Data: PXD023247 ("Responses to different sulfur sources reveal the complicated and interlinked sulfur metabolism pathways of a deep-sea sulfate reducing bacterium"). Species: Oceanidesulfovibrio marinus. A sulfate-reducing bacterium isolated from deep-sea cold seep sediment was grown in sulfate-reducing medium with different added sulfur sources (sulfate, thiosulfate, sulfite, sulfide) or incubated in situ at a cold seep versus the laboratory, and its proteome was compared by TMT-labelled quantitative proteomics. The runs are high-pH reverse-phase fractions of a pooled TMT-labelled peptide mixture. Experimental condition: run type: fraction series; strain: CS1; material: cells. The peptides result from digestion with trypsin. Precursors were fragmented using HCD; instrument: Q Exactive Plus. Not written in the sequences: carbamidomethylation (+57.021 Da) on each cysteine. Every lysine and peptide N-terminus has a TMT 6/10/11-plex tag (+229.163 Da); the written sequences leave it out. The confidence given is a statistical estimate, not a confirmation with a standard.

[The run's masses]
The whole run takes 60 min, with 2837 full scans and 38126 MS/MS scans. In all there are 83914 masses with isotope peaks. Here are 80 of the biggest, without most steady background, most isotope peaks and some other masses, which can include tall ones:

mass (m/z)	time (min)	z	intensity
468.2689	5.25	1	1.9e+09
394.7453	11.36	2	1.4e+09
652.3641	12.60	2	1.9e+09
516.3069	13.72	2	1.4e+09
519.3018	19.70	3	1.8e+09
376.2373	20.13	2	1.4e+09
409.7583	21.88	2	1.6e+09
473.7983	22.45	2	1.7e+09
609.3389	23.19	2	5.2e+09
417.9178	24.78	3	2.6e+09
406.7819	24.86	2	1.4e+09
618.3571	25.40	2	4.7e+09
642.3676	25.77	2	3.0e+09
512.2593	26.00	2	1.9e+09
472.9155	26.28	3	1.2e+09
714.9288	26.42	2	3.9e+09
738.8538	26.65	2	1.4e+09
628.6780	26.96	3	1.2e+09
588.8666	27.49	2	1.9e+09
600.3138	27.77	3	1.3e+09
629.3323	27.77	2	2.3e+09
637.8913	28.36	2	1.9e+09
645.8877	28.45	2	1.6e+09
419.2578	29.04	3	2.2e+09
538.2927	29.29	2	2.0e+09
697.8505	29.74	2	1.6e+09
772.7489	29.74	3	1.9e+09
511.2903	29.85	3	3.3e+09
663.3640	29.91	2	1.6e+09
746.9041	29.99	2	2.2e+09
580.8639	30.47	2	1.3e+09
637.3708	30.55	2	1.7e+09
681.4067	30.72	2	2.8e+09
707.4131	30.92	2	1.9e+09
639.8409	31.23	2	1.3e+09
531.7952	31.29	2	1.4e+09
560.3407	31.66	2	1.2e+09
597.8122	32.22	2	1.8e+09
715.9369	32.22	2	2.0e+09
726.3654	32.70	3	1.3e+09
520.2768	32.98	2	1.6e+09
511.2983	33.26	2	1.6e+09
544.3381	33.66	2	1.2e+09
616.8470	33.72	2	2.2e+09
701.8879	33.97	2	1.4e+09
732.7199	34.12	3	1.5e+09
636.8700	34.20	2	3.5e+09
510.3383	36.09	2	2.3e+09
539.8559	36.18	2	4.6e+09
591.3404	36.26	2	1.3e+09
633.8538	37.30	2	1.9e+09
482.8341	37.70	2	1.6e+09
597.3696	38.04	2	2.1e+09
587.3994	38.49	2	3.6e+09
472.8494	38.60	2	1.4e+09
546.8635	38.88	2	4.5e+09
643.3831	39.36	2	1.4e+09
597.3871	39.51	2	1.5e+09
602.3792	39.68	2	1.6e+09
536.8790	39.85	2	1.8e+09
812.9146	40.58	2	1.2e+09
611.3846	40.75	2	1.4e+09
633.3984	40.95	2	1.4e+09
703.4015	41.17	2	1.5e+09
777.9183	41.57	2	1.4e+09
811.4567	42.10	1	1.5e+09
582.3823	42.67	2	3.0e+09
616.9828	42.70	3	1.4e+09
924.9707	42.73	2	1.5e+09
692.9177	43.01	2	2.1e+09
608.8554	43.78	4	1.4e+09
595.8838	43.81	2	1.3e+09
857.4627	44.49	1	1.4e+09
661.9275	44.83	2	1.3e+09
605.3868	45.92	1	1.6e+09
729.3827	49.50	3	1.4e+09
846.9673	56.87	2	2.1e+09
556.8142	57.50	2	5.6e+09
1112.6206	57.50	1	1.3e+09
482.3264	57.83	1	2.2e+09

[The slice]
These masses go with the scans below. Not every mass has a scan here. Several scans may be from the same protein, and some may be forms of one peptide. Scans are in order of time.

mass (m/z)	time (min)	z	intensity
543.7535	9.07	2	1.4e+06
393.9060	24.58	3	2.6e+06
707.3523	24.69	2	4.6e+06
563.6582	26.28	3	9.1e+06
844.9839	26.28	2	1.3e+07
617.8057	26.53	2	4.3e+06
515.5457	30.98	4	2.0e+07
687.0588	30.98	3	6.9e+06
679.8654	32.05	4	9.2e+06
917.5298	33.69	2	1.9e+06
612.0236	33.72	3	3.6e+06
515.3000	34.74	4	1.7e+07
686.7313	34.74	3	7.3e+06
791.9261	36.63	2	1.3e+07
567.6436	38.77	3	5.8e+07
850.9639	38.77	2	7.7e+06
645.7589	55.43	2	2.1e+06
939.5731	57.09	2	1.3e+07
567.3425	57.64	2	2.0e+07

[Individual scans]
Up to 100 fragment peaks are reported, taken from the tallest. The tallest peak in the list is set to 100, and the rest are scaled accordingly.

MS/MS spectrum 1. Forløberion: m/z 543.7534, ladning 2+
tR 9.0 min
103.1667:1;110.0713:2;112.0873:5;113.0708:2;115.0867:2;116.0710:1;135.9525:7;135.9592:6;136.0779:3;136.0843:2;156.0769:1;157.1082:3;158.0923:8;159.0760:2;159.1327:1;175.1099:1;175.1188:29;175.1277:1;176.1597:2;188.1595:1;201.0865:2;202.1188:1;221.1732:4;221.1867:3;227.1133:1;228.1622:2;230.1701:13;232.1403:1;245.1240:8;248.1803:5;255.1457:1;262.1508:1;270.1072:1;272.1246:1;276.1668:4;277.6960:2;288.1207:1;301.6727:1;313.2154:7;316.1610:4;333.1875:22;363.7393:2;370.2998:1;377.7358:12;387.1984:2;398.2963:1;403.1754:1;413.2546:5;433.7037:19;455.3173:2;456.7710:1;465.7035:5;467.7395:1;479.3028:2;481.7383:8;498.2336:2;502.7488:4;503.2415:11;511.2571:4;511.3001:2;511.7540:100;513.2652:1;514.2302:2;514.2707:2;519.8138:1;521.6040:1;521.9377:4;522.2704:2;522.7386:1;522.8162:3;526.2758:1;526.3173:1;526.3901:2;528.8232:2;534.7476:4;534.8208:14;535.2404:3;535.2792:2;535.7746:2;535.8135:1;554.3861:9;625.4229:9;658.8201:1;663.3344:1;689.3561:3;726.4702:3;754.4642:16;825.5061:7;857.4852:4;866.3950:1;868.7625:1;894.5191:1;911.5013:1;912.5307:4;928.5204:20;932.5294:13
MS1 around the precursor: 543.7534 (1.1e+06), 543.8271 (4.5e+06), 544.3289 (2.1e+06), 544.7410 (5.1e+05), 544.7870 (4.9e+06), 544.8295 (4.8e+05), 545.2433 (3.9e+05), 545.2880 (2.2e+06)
Peak identities: none
Interpretation: none found

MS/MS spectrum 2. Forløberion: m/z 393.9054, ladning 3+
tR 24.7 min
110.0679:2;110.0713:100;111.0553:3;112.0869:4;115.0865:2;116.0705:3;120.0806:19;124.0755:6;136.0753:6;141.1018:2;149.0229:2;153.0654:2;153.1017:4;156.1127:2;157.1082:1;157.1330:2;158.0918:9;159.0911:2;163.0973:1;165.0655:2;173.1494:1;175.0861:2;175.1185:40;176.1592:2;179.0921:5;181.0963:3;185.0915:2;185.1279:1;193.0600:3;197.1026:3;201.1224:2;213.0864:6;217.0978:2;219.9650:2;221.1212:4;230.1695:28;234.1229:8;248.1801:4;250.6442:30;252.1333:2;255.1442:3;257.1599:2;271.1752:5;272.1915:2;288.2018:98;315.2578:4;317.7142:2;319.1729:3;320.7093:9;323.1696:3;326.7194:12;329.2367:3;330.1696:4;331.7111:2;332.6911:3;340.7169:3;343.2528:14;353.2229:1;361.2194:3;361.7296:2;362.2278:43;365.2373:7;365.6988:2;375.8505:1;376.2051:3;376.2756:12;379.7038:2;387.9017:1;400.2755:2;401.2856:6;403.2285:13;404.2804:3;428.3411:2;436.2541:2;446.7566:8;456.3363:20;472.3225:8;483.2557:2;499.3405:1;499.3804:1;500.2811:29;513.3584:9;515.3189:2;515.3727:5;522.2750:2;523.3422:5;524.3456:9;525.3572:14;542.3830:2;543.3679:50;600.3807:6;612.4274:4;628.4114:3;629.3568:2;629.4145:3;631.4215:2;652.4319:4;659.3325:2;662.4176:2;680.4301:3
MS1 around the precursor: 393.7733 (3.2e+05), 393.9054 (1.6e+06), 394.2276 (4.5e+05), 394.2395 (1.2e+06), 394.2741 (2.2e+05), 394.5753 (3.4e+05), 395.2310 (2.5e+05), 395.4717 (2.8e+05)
Peak identities: 110.0713: immonium H, 288.2018: y2, 543.3679: b3, 175.1185: y1, 250.6442: y4^2+, 500.2811: y4, 230.1695: cleaved tag, 456.3363: b2, 343.2528: b1, 525.3572: b3-H2O, 403.2285: y3, 158.0918: y1-NH3, 446.7566: b6^2+, 213.0864: PD internal, 271.1752: y2-NH3, 515.3727: a3, 112.0869: immonium R-NH3, 315.2578: a1, 652.4319: a4, 680.4301: b4, 340.7169: b4^2+, 319.1729: y5^2+, 331.7111: b4-H2O^2+, 428.3411: a2, 185.0915: PD-CO internal, 483.2557: y4-NH3, 662.4176: b4-H2O, 201.1224: LS internal, 387.9017: precursor-H2O^3+, 157.1082: y1-H2O
Interpretation: LLSHPDIR
Reliability: 99%
Source protein: Fructose-1,6-bisphosphatase class 1 (fbp, A0A6P1ZK35)

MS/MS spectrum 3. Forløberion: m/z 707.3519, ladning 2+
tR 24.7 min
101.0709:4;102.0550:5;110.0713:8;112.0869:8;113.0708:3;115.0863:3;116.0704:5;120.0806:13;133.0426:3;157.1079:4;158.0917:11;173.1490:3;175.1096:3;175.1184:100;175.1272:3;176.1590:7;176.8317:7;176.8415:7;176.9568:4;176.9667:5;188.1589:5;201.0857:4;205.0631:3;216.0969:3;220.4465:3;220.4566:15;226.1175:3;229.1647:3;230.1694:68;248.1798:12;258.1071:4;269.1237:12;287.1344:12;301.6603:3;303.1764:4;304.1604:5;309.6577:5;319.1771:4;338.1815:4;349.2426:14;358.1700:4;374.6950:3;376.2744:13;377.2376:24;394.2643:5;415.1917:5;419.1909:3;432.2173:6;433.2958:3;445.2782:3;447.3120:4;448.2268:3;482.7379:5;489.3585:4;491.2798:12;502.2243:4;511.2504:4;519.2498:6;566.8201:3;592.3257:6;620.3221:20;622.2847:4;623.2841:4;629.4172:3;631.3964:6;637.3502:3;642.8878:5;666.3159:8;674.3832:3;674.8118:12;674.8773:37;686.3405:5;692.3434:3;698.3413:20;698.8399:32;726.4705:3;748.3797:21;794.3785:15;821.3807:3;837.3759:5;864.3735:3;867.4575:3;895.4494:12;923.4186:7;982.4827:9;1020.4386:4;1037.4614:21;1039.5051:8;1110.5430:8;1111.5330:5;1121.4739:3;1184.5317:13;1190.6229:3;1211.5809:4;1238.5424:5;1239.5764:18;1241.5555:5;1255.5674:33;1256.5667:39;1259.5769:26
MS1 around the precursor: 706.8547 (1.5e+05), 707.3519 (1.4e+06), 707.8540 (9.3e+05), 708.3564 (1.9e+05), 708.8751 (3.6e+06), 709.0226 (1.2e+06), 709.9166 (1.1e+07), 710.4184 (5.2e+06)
Peak identities: 175.1184: y1, 230.1694: cleaved tag, 698.8399: precursor-NH3^2+, 377.2376: b1, 748.3797: b4, 1037.4614: y9, 698.3413: precursor-H2O^2+, 620.3221: b3, 1239.5764: b9, 794.3785: y7, 349.2426: a1, 120.0806: immonium F, 287.1344: y2-NH3, 491.2798: b2, 895.4494: b5, 158.0917: y1-NH3, 982.4827: b6, 1110.5430: b8, 1039.5051: b7, 666.3159: y6, 112.0869: immonium R-NH3, 923.4186: y8, 432.2173: y4, 519.2498: y5, 592.3257: a3, 415.1917: y4-NH3, 102.0550: immonium E, 304.1604: y2, 101.0709: immonium Q, 502.2243: y5-NH3, 201.0857: AE internal, 358.1700: y3-NH3, 1211.5809: a9, 258.1071: EQ internal, 157.1079: y1-H2O, 1020.4386: y9-NH3, 867.4575: a5, 216.0969: SGA internal
Interpretation: FNEQFSGAER
Reliability: 99%
Source protein: YkgJ family cysteine cluster protein (E8L03_12400, A0ABX6NJ66)

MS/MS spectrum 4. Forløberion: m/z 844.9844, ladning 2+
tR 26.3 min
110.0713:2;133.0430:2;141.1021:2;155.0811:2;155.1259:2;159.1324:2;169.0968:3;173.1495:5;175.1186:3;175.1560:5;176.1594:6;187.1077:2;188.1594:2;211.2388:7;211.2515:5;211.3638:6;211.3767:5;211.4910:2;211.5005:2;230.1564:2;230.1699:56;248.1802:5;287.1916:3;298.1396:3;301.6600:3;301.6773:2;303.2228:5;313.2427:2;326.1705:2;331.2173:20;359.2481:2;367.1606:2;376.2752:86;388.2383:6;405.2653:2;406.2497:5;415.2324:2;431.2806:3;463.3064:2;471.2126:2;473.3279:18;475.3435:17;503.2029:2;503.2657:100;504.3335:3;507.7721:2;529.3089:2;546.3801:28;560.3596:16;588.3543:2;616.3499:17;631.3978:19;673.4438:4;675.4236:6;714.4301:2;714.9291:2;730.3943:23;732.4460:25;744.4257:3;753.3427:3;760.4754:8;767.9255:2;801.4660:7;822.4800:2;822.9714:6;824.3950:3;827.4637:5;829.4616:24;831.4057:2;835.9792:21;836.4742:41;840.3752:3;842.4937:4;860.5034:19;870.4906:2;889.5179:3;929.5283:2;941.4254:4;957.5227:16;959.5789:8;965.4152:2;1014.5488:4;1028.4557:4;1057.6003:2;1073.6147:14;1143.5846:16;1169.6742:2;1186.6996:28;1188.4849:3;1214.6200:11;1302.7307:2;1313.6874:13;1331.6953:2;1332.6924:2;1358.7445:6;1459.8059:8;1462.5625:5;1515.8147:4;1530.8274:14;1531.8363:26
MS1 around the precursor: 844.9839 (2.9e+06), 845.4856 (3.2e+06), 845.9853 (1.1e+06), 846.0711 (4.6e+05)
Peak identities: 503.2657: b3, 376.2752: y1, 230.1699: cleaved tag, 836.4742: precursor-NH3^2+, 1186.6996: y9, 546.3801: y3, 732.4460: y5, 829.4616: b6, 730.3943: b5, 835.9792: precursor-H2O^2+, 331.2173: b1, 860.5034: y6, 475.3435: y2, 616.3499: b4, 957.5227: b7, 1143.5846: b9, 1073.6147: y8, 1313.6874: b11, 1214.6200: b10, 959.5789: y7, 801.4660: a6, 675.4236: y4, 1358.7445: y11, 388.2383: b2, 303.2228: a1, 1014.5488: b8, 842.4937: y6-H2O, 1169.6742: y9-NH3, 714.4301: y5-H2O, 588.3543: a4, 359.2481: y1-NH3, 929.5283: a7
Interpretation: TGDINVQGEAVK
Reliability: 99%
Source protein: Fructose-1,6-bisphosphatase class 1 (fbp, A0A6P1ZK35)

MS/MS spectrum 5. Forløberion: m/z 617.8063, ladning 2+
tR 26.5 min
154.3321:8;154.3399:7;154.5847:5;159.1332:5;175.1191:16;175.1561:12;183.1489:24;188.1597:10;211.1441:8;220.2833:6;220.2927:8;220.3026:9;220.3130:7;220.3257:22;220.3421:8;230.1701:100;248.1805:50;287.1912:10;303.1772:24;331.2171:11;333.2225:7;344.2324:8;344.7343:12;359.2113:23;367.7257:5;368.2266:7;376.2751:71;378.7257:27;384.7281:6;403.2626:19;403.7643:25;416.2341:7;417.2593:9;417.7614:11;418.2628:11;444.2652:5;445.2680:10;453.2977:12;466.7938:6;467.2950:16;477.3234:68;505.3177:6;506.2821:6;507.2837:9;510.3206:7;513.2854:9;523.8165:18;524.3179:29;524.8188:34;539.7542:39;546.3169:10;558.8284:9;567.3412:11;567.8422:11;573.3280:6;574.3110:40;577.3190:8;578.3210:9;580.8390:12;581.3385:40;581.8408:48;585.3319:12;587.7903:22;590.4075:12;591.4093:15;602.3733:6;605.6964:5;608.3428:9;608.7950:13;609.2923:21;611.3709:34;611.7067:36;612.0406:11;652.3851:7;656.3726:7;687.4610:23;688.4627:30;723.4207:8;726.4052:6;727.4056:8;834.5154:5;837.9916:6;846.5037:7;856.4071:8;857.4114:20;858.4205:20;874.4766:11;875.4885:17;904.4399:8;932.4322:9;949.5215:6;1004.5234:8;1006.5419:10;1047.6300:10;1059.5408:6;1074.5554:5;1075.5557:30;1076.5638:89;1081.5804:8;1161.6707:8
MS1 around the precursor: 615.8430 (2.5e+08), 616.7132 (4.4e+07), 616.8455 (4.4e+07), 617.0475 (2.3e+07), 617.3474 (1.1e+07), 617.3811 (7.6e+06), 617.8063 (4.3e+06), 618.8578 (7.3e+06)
Peak identities: none
Interpretation: none found

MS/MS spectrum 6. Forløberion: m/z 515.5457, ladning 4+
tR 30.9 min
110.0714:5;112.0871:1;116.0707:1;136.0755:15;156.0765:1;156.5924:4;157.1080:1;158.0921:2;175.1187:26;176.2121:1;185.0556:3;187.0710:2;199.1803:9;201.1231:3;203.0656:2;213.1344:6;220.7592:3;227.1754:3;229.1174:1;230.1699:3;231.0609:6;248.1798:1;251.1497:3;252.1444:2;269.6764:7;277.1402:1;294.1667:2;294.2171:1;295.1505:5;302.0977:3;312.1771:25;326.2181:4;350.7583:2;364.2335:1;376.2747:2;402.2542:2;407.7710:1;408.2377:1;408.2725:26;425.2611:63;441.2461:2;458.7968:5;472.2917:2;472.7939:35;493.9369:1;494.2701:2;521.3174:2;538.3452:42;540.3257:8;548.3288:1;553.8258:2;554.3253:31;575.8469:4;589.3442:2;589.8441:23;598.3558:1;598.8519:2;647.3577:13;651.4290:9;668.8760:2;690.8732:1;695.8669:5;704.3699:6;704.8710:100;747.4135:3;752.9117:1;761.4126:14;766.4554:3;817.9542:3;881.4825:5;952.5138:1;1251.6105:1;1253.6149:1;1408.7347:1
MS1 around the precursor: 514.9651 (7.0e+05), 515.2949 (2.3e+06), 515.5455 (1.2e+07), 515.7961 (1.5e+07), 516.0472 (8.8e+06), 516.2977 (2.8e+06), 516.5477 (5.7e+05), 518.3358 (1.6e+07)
Peak identities: 704.8710: b8^2+, 425.2611: y3, 538.3452: y4, 472.7939: b4^2+, 554.3253: b5^2+, 175.1187: y1, 408.2725: b3^2+, 312.1771: y2, 589.8441: b6^2+, 136.0755: immonium Y, 761.4126: b9^2+, 647.3577: b7^2+, 651.4290: y5, 199.1803: II-CO internal, 269.6764: y4^2+, 213.1344: y3^2+, 231.0609: N[Deamidated]D internal, 110.0714: immonium H, 695.8669: b8-H2O^2+, 295.1505: y2-NH3, 881.4825: y7, 156.5924: y2^2+, 326.2181: y5^2+, 201.1231: LD-CO internal, 766.4554: y6, 230.1699: cleaved tag, 302.0977: AN[Deamidated]D internal, 251.1497: IH internal, 227.1754: II internal, 817.9542: b10^2+, 203.0656: N[Deamidated]D-CO internal, 294.1667: y2-H2O, 350.7583: b2^2+, 521.3174: y4-NH3, 441.2461: y7^2+, 187.0710: AN[Deamidated] internal, 158.0921: y1-NH3, 157.1080: y1-H2O, 1408.7347: b8, 408.2377: y3-NH3, 229.1174: LD internal, 294.2171: b1^2+, 952.5138: y8, 364.2335: IIH internal, 112.0871: immonium R-NH3
Interpretation: KLDEYAN[Deamidated]DIIIHR
Reliability: 99%
Source protein: Fructose-1,6-bisphosphatase class 1 (fbp, A0A6P1ZK35)

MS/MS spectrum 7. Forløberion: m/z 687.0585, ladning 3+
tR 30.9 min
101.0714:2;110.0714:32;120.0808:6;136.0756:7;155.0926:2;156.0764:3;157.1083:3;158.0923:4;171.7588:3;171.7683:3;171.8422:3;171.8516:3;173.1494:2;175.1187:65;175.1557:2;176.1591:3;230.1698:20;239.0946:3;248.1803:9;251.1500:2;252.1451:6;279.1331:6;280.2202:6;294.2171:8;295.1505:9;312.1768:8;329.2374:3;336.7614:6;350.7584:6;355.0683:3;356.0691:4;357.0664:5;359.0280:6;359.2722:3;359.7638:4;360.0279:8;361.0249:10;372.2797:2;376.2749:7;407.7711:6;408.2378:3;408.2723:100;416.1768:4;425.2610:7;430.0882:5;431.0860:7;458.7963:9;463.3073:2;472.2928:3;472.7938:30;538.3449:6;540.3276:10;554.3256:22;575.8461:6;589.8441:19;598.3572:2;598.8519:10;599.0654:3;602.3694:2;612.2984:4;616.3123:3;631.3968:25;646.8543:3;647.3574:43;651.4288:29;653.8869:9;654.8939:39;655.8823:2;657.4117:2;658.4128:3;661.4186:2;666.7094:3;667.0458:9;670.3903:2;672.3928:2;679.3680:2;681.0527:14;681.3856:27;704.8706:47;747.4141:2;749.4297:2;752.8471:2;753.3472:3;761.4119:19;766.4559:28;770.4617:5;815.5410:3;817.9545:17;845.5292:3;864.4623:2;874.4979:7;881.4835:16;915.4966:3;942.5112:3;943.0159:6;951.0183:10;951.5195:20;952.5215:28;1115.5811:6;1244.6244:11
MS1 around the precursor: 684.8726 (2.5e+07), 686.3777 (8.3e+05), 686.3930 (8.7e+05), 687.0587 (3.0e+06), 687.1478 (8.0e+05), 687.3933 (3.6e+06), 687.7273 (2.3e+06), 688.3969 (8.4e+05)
Same neutral mass as scan 6, in a different charge state and at about the same time. The peaks in common include that scan's y1, y2, y3, y4, y5, y6, y7 and y8.
Peak identities: 408.2723: b3^2+, 175.1187: y1, 704.8706: b8^2+, 647.3574: b7^2+, 110.0714: immonium H, 472.7938: b4^2+, 651.4288: y5, 952.5215: y8, 766.4559: y6, 681.3856: precursor-NH3^3+, 554.3256: b5^2+, 230.1698: cleaved tag, 761.4119: b9^2+, 589.8441: b6^2+, 817.9545: b10^2+, 881.4835: y7, 681.0527: precursor-H2O^3+, 1244.6244: y10, 295.1505: y2-NH3, 294.2171: b1^2+, 312.1768: y2, 874.4979: b11^2+, 425.2610: y3, 136.0756: immonium Y, 350.7584: b2^2+, 538.3449: y4, 1115.5811: y9, 158.0923: y1-NH3, 815.5410: b3, 157.1083: y1-H2O, 408.2378: y3-NH3, 864.4623: y7-NH3, 251.1500: IH internal, 749.4297: y6-NH3
Interpretation: KLDEYAN[Deamidated]DIIIHR
Reliability: 99%
Source protein: Fructose-1,6-bisphosphatase class 1 (fbp, A0A6P1ZK35)

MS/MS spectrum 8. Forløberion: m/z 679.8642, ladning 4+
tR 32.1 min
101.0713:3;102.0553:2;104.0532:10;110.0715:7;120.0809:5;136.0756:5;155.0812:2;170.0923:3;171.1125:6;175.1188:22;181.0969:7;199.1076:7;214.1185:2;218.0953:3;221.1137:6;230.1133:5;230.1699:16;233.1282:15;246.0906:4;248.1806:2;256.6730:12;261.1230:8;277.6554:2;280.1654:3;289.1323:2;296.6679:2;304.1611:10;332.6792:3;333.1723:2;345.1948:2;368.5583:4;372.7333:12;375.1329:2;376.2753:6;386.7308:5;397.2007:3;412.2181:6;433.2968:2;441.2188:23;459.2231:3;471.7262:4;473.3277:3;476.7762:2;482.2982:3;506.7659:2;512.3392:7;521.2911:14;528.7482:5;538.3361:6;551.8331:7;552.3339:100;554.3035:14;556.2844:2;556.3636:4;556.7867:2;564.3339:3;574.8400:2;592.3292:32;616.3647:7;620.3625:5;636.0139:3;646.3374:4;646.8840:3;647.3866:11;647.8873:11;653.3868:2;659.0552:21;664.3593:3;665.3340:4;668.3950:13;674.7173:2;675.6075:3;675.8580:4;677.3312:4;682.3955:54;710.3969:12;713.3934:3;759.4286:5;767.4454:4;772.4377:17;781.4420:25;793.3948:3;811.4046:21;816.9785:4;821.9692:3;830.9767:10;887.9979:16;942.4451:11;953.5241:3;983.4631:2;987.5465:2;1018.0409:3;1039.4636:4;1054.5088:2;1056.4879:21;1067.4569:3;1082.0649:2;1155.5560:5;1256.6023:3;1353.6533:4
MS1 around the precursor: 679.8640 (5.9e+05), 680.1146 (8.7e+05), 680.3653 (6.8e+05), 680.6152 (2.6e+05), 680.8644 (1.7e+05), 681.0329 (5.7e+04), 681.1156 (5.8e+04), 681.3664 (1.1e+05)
Peak identities: 552.3339: b7^2+, 682.3955: b9^2+, 592.3292: b4, 781.4420: b11^2+, 441.2188: y3, 175.1188: y1, 811.4046: y6, 1056.4879: y8, 772.4377: b11-H2O^2+, 230.1699: cleaved tag, 887.9979: b13^2+, 233.1282: PY-CO internal, 521.2911: b3, 554.3035: y4, 942.4451: y7, 830.9767: b12^2+, 304.1611: y2, 104.0532: immonium M, 261.1230: PY internal, 110.0715: immonium H, 199.1076: PT internal, 512.3392: PGK internal, 181.0969: PT-H2O internal, 412.2181: PTVN internal, 221.1137: y3^2+, 171.1125: PT-CO internal, 120.0809: immonium F, 1155.5560: y9, 528.7482: y8^2+, 136.0756: immonium Y, 471.7262: y7^2+, 1039.4636: y8-NH3, 1353.6533: y11, 665.3340: y5-NH3, 675.8580: precursor-NH3^4+ M+1, 677.3312: y11^2+, 246.0906: NM internal, 564.3339: a4, 101.0713: immonium Q, 397.2007: y6-H2O^2+, 793.3948: y6-H2O, 953.5241: b14^2+, 459.2231: PYPT internal, 675.6075: precursor-NH3^4+, 1256.6023: y10, 218.0953: NM-CO internal, 1018.0409: b15^2+, 332.6792: y5-H2O^2+, 821.9692: b12-H2O^2+, 375.1329: NME internal, 333.1723: y5-NH3^2+, 155.0812: PG internal, 277.6554: y4^2+, 102.0553: immonium E, 1082.0649: b16^2+, 214.1185: VN internal
Interpretation: SGFAPGKPYPTVNMEQIHER
Reliability: 99%
Source protein: YkgJ family cysteine cluster protein (E8L03_12400, A0ABX6NJ66)

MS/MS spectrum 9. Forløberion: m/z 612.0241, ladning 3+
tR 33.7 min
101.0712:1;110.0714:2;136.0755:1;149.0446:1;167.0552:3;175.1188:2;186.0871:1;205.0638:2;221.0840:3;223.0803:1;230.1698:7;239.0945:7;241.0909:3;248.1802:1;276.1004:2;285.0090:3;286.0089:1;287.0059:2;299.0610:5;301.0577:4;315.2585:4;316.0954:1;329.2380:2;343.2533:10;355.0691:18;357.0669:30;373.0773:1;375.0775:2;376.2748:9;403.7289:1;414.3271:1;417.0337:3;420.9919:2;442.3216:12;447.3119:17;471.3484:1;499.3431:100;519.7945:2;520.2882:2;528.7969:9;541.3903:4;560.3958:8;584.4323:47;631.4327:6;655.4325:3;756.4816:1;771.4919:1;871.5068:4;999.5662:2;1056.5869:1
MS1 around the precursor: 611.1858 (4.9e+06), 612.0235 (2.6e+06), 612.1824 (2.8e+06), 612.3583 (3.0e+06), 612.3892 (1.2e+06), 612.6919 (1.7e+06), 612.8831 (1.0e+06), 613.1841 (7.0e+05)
Peak identities: 447.3119: y2, 442.3216: b2, 376.2748: y1, 560.3958: y3, 230.1698: cleaved tag, 631.4327: y4, 541.3903: b3, 871.5068: b6, 655.4325: b4, 329.2380: b1, 999.5662: b7, 756.4816: b5, 414.3271: a2, 771.4919: y6-CH4SO, 1056.5869: b8, 101.0712: immonium Q
Interpretation: VIVNTDQGM[Oxidation]ALAK
Reliability: 99%
Source protein: PSP1 C-terminal domain-containing protein (DQK91_08150, A0A6P1ZKU7)

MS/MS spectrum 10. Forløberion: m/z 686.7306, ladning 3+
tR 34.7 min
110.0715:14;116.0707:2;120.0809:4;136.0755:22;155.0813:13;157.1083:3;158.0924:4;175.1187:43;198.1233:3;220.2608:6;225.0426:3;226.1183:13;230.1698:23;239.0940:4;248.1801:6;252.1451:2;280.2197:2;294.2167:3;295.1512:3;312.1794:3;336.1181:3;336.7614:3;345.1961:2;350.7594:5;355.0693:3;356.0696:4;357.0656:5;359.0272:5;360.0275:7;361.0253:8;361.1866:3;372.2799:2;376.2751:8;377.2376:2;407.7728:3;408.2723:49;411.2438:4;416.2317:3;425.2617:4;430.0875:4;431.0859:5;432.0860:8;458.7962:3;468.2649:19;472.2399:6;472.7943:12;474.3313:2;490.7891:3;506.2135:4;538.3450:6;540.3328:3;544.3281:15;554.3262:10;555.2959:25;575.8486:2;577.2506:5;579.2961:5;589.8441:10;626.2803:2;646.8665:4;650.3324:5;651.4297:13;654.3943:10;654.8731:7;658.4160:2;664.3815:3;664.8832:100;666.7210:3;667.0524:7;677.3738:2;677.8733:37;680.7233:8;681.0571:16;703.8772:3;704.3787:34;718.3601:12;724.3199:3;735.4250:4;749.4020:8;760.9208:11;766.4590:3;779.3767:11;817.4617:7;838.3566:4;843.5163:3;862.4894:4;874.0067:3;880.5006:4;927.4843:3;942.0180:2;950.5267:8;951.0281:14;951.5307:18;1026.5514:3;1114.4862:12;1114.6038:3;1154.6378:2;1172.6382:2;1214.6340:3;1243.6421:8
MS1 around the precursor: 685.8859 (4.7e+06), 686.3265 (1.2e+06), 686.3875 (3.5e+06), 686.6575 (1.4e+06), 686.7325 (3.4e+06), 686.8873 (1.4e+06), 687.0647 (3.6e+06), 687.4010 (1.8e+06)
Against scan 7, the neutral mass is about 0.98 Da lighter. Recurring here: scan 7's b5^2+, b6^2+, y1, y2, y3, y4, y5 and y6. Moved by the same mass, divided by the ion's charge: that scan's b7^2+ to 646.8665, b8^2+ to 704.3787, b9^2+ to 760.9208, b10^2+ to 817.4617, b11^2+ to 874.0067.
Peak identities: 408.2723: b3^2+, 175.1187: y1, 704.3787: b8^2+, 230.1698: cleaved tag, 136.0755: immonium Y, 951.5307: y8, 681.0571: precursor-NH3^3+, 110.0715: immonium H, 651.4297: y5, 472.7943: b4^2+, 760.9208: b9^2+, 554.3262: b5^2+, 589.8441: b6^2+, 680.7233: precursor-H2O^3+, 1243.6421: y10, 817.4617: b10^2+, 538.3450: y4, 350.7594: b2^2+, 425.2617: y3, 646.8665: b7^2+, 158.0924: y1-NH3, 880.5006: y7, 862.4894: y7-H2O, 766.4590: y6, 312.1794: y2, 294.2167: b1^2+, 295.1512: y2-NH3, 1114.6038: y9, 874.0067: b11^2+, 157.1083: y1-H2O
Interpretation: KLDEYANDIIIHR
Reliability: 99%
Source protein: Fructose-1,6-bisphosphatase class 1 (fbp, A0A6P1ZK35)

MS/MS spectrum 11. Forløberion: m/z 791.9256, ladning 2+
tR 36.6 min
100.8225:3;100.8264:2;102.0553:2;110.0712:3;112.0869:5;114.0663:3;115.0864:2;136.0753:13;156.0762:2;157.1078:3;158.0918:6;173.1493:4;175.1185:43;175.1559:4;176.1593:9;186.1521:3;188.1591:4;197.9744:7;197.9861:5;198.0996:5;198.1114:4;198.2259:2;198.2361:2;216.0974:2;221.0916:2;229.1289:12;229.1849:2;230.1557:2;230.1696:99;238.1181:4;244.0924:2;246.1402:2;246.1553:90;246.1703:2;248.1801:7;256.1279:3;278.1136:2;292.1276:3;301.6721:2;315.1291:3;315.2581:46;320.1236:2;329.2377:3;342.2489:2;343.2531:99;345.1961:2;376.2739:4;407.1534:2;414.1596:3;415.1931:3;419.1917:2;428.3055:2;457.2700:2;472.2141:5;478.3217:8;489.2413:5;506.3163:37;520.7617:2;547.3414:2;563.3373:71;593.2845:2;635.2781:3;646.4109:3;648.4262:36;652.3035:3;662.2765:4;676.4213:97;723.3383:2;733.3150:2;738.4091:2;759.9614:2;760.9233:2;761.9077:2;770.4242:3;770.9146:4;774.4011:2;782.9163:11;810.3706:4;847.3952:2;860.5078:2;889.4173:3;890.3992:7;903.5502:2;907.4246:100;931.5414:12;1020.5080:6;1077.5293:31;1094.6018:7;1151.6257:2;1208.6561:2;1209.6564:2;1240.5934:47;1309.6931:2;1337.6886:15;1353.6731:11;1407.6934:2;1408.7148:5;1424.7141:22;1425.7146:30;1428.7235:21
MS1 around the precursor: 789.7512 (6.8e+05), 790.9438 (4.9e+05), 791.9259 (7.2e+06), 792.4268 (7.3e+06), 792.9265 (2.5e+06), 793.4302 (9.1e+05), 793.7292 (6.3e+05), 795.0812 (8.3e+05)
Peak identities: 907.4246: y9, 343.2531: b1, 230.1696: cleaved tag, 676.4213: b4, 246.1553: y2, 563.3373: b3, 1240.5934: y12, 315.2581: a1, 175.1185: y1, 506.3163: b2, 648.4262: a4, 1077.5293: y11, 1337.6886: b11, 136.0753: immonium Y, 229.1289: y2-NH3, 931.5414: b7, 782.9163: precursor-H2O^2+, 478.3217: a2, 890.3992: y9-NH3, 1094.6018: b8, 158.0918: y1-NH3, 1020.5080: y10, 489.2413: y5, 472.2141: y5-NH3, 1408.7148: b12, 112.0869: immonium R-NH3, 238.1181: PSA-H2O internal, 810.3706: y8, 256.1279: PSA internal, 635.2781: y6-NH3, 889.4173: y9-H2O, 652.3035: y6, 292.1276: AYG internal, 415.1931: y4-NH3, 157.1078: y1-H2O, 315.1291: GGEA internal, 407.1534: YGGE internal, 860.5078: b6, 419.1917: PSAY internal, 723.3383: y7, 244.0924: GGE internal, 1151.6257: b9, 221.0916: YG internal, 102.0553: immonium E, 278.1136: YGG internal, 1309.6931: a11, 903.5502: a7, 1209.6564: b10 M+1, 1208.6561: b10
Interpretation: LYGIPSAYGGEAR
Reliability: 99%
Source protein: YkgJ family cysteine cluster protein (E8L03_12400, A0ABX6NJ66)

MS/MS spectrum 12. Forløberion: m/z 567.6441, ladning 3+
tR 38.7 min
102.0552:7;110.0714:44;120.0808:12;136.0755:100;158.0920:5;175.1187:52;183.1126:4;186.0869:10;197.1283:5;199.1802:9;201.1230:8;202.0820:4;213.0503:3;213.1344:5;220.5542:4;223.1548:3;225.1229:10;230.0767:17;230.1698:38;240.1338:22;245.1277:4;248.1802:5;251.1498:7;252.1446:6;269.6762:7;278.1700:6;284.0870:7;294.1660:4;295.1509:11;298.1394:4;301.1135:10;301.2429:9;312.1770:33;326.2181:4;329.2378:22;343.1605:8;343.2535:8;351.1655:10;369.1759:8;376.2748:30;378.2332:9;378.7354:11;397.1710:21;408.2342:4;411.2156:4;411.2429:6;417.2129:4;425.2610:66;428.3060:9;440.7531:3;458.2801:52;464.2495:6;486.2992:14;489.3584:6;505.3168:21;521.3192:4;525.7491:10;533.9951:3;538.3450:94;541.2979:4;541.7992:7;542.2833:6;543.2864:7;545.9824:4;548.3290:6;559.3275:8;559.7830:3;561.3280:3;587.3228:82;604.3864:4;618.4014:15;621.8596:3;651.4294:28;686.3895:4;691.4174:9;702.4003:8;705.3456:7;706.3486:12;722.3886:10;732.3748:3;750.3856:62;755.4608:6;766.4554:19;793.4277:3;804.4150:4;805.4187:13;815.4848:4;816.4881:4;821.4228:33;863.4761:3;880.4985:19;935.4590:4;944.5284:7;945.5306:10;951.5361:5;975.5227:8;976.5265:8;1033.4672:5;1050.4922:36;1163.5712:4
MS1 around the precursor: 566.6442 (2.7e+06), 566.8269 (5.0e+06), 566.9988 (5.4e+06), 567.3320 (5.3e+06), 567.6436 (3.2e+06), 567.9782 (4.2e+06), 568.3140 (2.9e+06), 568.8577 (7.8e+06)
Compared with scan 10, this peptide measures about 357.26 Da lighter. The peaks in common include scan 10's y1, y2, y3, y4, y5, y6, y7 and y8.
Peak identities: 136.0755: immonium Y, 538.3450: y4, 587.3228: b3, 425.2610: y3, 750.3856: b4, 175.1187: y1, 458.2801: b2, 110.0714: immonium H, 230.1698: cleaved tag, 1050.4922: b7, 312.1770: y2, 821.4228: b5, 651.4294: y5, 766.4554: y6, 880.4985: y7, 230.0767: ND internal, 295.1509: y2-NH3, 301.1135: AND internal, 722.3886: a4, 186.0869: AN internal, 559.3275: a3, 343.2535: b1, 343.1605: NDI internal, 251.1498: IH internal, 269.6762: y4^2+, 102.0552: immonium E, 1033.4672: b7-NH3, 951.5361: y8, 213.1344: y3^2+, 158.0920: y1-NH3, 935.4590: b6, 408.2342: y3-NH3, 1163.5712: b8, 326.2181: y5^2+, 521.3192: y4-NH3, 294.1660: y2-H2O, 202.0820: ND-CO internal, 223.1548: IH-CO internal, 732.3748: b4-H2O, 863.4761: y7-NH3, 793.4277: a5, 440.7531: y7^2+
Interpretation: LDEYANDIIIHR
Reliability: 99%
Source protein: Fructose-1,6-bisphosphatase class 1 (fbp, A0A6P1ZK35)

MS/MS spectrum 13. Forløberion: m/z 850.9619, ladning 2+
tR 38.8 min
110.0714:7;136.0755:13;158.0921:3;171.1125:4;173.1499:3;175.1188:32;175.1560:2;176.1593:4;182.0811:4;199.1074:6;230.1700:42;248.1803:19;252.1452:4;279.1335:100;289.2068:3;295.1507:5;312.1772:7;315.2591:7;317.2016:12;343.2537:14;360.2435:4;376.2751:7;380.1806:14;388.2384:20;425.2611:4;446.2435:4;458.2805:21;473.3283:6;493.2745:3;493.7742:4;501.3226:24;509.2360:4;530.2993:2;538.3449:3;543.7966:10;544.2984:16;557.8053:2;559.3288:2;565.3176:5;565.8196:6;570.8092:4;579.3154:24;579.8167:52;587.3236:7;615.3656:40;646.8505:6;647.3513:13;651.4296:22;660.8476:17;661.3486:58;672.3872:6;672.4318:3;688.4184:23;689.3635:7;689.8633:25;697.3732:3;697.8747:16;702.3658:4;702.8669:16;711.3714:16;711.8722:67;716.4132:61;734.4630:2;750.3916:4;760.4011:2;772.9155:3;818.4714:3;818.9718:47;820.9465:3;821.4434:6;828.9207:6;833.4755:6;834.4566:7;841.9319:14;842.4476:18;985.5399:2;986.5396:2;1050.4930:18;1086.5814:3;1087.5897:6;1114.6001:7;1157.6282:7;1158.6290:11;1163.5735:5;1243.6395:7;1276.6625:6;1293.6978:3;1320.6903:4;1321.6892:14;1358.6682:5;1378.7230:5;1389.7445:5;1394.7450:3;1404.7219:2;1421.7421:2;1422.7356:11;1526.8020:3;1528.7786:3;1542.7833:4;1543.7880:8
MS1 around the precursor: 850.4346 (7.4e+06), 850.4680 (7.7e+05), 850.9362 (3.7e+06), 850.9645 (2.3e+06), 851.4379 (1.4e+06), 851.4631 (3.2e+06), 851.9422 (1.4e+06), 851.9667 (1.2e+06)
The same neutral mass as scan 12, at another charge and at about the same time. The peaks in common include scan 12's b4, b7, b8, y1, y2, y3, y4 and y5.
Peak identities: 230.1700: cleaved tag, 175.1188: y1, 651.4296: y5, 458.2805: b2, 1050.4930: b7, 842.4476: precursor-NH3^2+, 343.2537: b1, 136.0755: immonium Y, 587.3236: b3, 110.0714: immonium H, 312.1772: y2, 1114.6001: y9, 1243.6395: y10, 315.2591: a1, 1276.6625: b9, 1358.6682: y11, 1389.7445: b10, 295.1507: y2-NH3, 1163.5735: b8, 425.2611: y3, 750.3916: b4, 538.3449: y4, 1526.8020: b11, 158.0921: y1-NH3, 559.3288: a3, 557.8053: y9^2+
Interpretation: LDEYANDIIIHR
Reliability: 99%
Source protein: Fructose-1,6-bisphosphatase class 1 (fbp, A0A6P1ZK35)

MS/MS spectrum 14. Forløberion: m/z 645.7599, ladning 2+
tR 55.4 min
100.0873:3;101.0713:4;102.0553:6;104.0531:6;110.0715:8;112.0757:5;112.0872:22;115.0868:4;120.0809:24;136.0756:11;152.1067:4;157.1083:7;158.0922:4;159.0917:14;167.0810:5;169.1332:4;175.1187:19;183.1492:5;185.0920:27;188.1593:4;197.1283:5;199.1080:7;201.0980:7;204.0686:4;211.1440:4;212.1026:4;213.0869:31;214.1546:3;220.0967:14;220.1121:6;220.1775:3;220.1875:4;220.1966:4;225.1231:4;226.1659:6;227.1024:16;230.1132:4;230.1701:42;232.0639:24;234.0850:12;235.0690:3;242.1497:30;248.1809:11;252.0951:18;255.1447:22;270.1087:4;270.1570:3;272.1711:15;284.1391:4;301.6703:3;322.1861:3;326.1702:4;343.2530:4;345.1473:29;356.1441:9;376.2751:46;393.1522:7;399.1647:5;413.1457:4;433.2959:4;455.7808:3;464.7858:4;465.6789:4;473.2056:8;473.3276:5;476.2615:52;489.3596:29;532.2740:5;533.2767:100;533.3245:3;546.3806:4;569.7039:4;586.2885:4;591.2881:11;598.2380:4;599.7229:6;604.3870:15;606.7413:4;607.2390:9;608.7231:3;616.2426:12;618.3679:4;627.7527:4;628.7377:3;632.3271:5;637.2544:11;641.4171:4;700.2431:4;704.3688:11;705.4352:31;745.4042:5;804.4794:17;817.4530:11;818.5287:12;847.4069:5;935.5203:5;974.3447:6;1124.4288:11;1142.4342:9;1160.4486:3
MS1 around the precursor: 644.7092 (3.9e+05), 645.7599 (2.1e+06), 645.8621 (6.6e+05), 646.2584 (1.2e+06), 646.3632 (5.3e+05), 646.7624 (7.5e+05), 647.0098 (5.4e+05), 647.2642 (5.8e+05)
Peak identities: none
Interpretation: not identified

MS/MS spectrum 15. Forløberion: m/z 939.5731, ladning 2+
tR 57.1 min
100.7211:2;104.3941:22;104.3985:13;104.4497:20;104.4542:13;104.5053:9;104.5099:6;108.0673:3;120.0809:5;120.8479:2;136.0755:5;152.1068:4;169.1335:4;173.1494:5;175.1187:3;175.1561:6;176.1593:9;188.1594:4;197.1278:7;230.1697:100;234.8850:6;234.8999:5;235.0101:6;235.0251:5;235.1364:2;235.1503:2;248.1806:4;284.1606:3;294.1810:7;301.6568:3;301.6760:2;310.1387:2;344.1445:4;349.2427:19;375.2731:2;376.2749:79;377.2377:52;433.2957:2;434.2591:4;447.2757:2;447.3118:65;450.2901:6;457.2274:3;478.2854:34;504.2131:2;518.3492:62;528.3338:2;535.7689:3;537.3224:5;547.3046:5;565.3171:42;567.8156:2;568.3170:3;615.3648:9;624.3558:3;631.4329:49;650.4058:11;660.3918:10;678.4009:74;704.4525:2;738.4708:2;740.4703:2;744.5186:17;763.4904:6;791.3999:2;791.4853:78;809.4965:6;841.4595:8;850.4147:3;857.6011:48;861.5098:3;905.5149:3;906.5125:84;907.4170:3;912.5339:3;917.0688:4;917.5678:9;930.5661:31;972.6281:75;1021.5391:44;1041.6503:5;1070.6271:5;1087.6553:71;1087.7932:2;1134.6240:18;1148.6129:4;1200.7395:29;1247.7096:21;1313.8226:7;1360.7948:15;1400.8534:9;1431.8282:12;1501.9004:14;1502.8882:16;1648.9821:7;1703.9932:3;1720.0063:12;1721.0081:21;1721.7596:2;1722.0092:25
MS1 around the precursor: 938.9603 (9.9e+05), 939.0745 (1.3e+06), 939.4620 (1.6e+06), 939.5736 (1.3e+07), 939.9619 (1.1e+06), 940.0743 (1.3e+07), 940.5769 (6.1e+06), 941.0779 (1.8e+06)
Peak identities: 230.1697: cleaved tag, 906.5125: b6, 376.2749: y1, 791.4853: b5, 972.6281: y7, 678.4009: b4, 1087.6553: y8, 447.3118: y2, 518.3492: y3, 377.2377: b1, 631.4329: y4, 857.6011: y6, 1021.5391: b7, 565.3171: b3, 478.2854: b2, 930.5661: precursor-H2O^2+, 1200.7395: y9, 1247.7096: b9, 349.2427: a1, 1134.6240: b8, 744.5186: y5, 1360.7948: b10, 1501.9004: y12, 1431.8282: b11, 650.4058: a4, 660.3918: b4-H2O, 1400.8534: y11, 1313.8226: y10, 763.4904: a5, 450.2901: a2, 1070.6271: y8-NH3, 537.3224: a3, 547.3046: b3-H2O, 120.0809: immonium F, 344.1445: LN[Deamidated]D internal, 457.2274: LLN[Deamidated]D internal
Interpretation: FTSLLN[Deamidated]DLILAAK
Reliability: 99%
Source protein: Fructose-1,6-bisphosphatase class 1 (fbp, A0A6P1ZK35)

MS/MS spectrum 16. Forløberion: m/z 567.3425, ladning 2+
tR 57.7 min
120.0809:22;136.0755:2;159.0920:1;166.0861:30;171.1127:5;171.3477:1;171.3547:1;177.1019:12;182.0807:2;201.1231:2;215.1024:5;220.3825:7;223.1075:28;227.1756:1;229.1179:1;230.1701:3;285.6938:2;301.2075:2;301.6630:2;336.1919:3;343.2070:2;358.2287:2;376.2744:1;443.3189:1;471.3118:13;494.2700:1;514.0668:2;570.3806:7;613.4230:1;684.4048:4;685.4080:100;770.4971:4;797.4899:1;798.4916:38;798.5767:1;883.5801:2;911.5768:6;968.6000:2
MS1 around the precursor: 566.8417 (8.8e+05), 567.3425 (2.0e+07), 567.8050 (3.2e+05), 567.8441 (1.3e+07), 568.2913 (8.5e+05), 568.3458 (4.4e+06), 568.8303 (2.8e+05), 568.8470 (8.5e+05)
Peak identities: 685.4080: b5, 798.4916: b6, 166.0861: y1, 223.1075: y2, 120.0809: immonium F, 471.3118: b3, 570.3806: b4, 911.5768: b7, 171.1127: GL internal, 215.1024: VD internal, 770.4971: a6, 230.1701: cleaved tag, 336.1919: y3, 201.1231: DI-CO internal, 968.6000: b8, 358.2287: b2, 301.2075: b1, 883.5801: a7, 229.1179: DI internal, 227.1756: IL internal, 443.3189: a3
Interpretation: AGLVDILGF
Reliability: 99%
Source protein: Fructose-1,6-bisphosphatase class 1 (fbp, A0A6P1ZK35)

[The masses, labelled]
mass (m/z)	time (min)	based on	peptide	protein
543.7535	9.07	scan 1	unknown	-
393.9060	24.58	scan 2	LLSHPDIR	fbp
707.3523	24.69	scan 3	FNEQFSGAER	YkgJ family cysteine cluster protein (A0ABX6NJ66)
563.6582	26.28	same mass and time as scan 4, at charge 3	TGDINVQGEAVK	fbp
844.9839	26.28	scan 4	TGDINVQGEAVK	fbp
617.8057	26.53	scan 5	unknown	-
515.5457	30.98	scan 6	KLDEYAN[Deamidated]DIIIHR	fbp
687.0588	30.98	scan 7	KLDEYAN[Deamidated]DIIIHR	fbp
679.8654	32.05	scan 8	SGFAPGKPYPTVNMEQIHER	YkgJ family cysteine cluster protein (A0ABX6NJ66)
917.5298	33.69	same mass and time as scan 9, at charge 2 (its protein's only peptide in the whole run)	VIVNTDQGM[Oxidation]ALAK	PSP1 C-terminal domain-containing protein (A0A6P1ZKU7) (rests on one peptide)
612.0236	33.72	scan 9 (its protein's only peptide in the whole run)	VIVNTDQGM[Oxidation]ALAK	PSP1 C-terminal domain-containing protein (A0A6P1ZKU7) (rests on one peptide)
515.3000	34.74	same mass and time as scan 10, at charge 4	KLDEYANDIIIHR	fbp
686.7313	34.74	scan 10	KLDEYANDIIIHR	fbp
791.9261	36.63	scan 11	LYGIPSAYGGEAR	YkgJ family cysteine cluster protein (A0ABX6NJ66)
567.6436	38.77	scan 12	LDEYANDIIIHR	fbp
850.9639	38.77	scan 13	LDEYANDIIIHR	fbp
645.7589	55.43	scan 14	unknown	-
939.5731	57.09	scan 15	FTSLLN[Deamidated]DLILAAK	fbp
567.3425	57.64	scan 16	AGLVDILGF	fbp

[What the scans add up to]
- Scans 2, 4, 6, 7, 10, 12, 13, 15 and 16: 6 peptides of Fructose-1,6-bisphosphatase class 1 (fbp, A0A6P1ZK35). These scans cover residues 27-39, 48-81 and 194-201 of its 341 residues.
- Scans 3, 8 and 11: 3 peptides of YkgJ family cysteine cluster protein (E8L03_12400, A0ABX6NJ66). These scans cover residues 60-69, 135-147 and 152-171 of its 261 residues.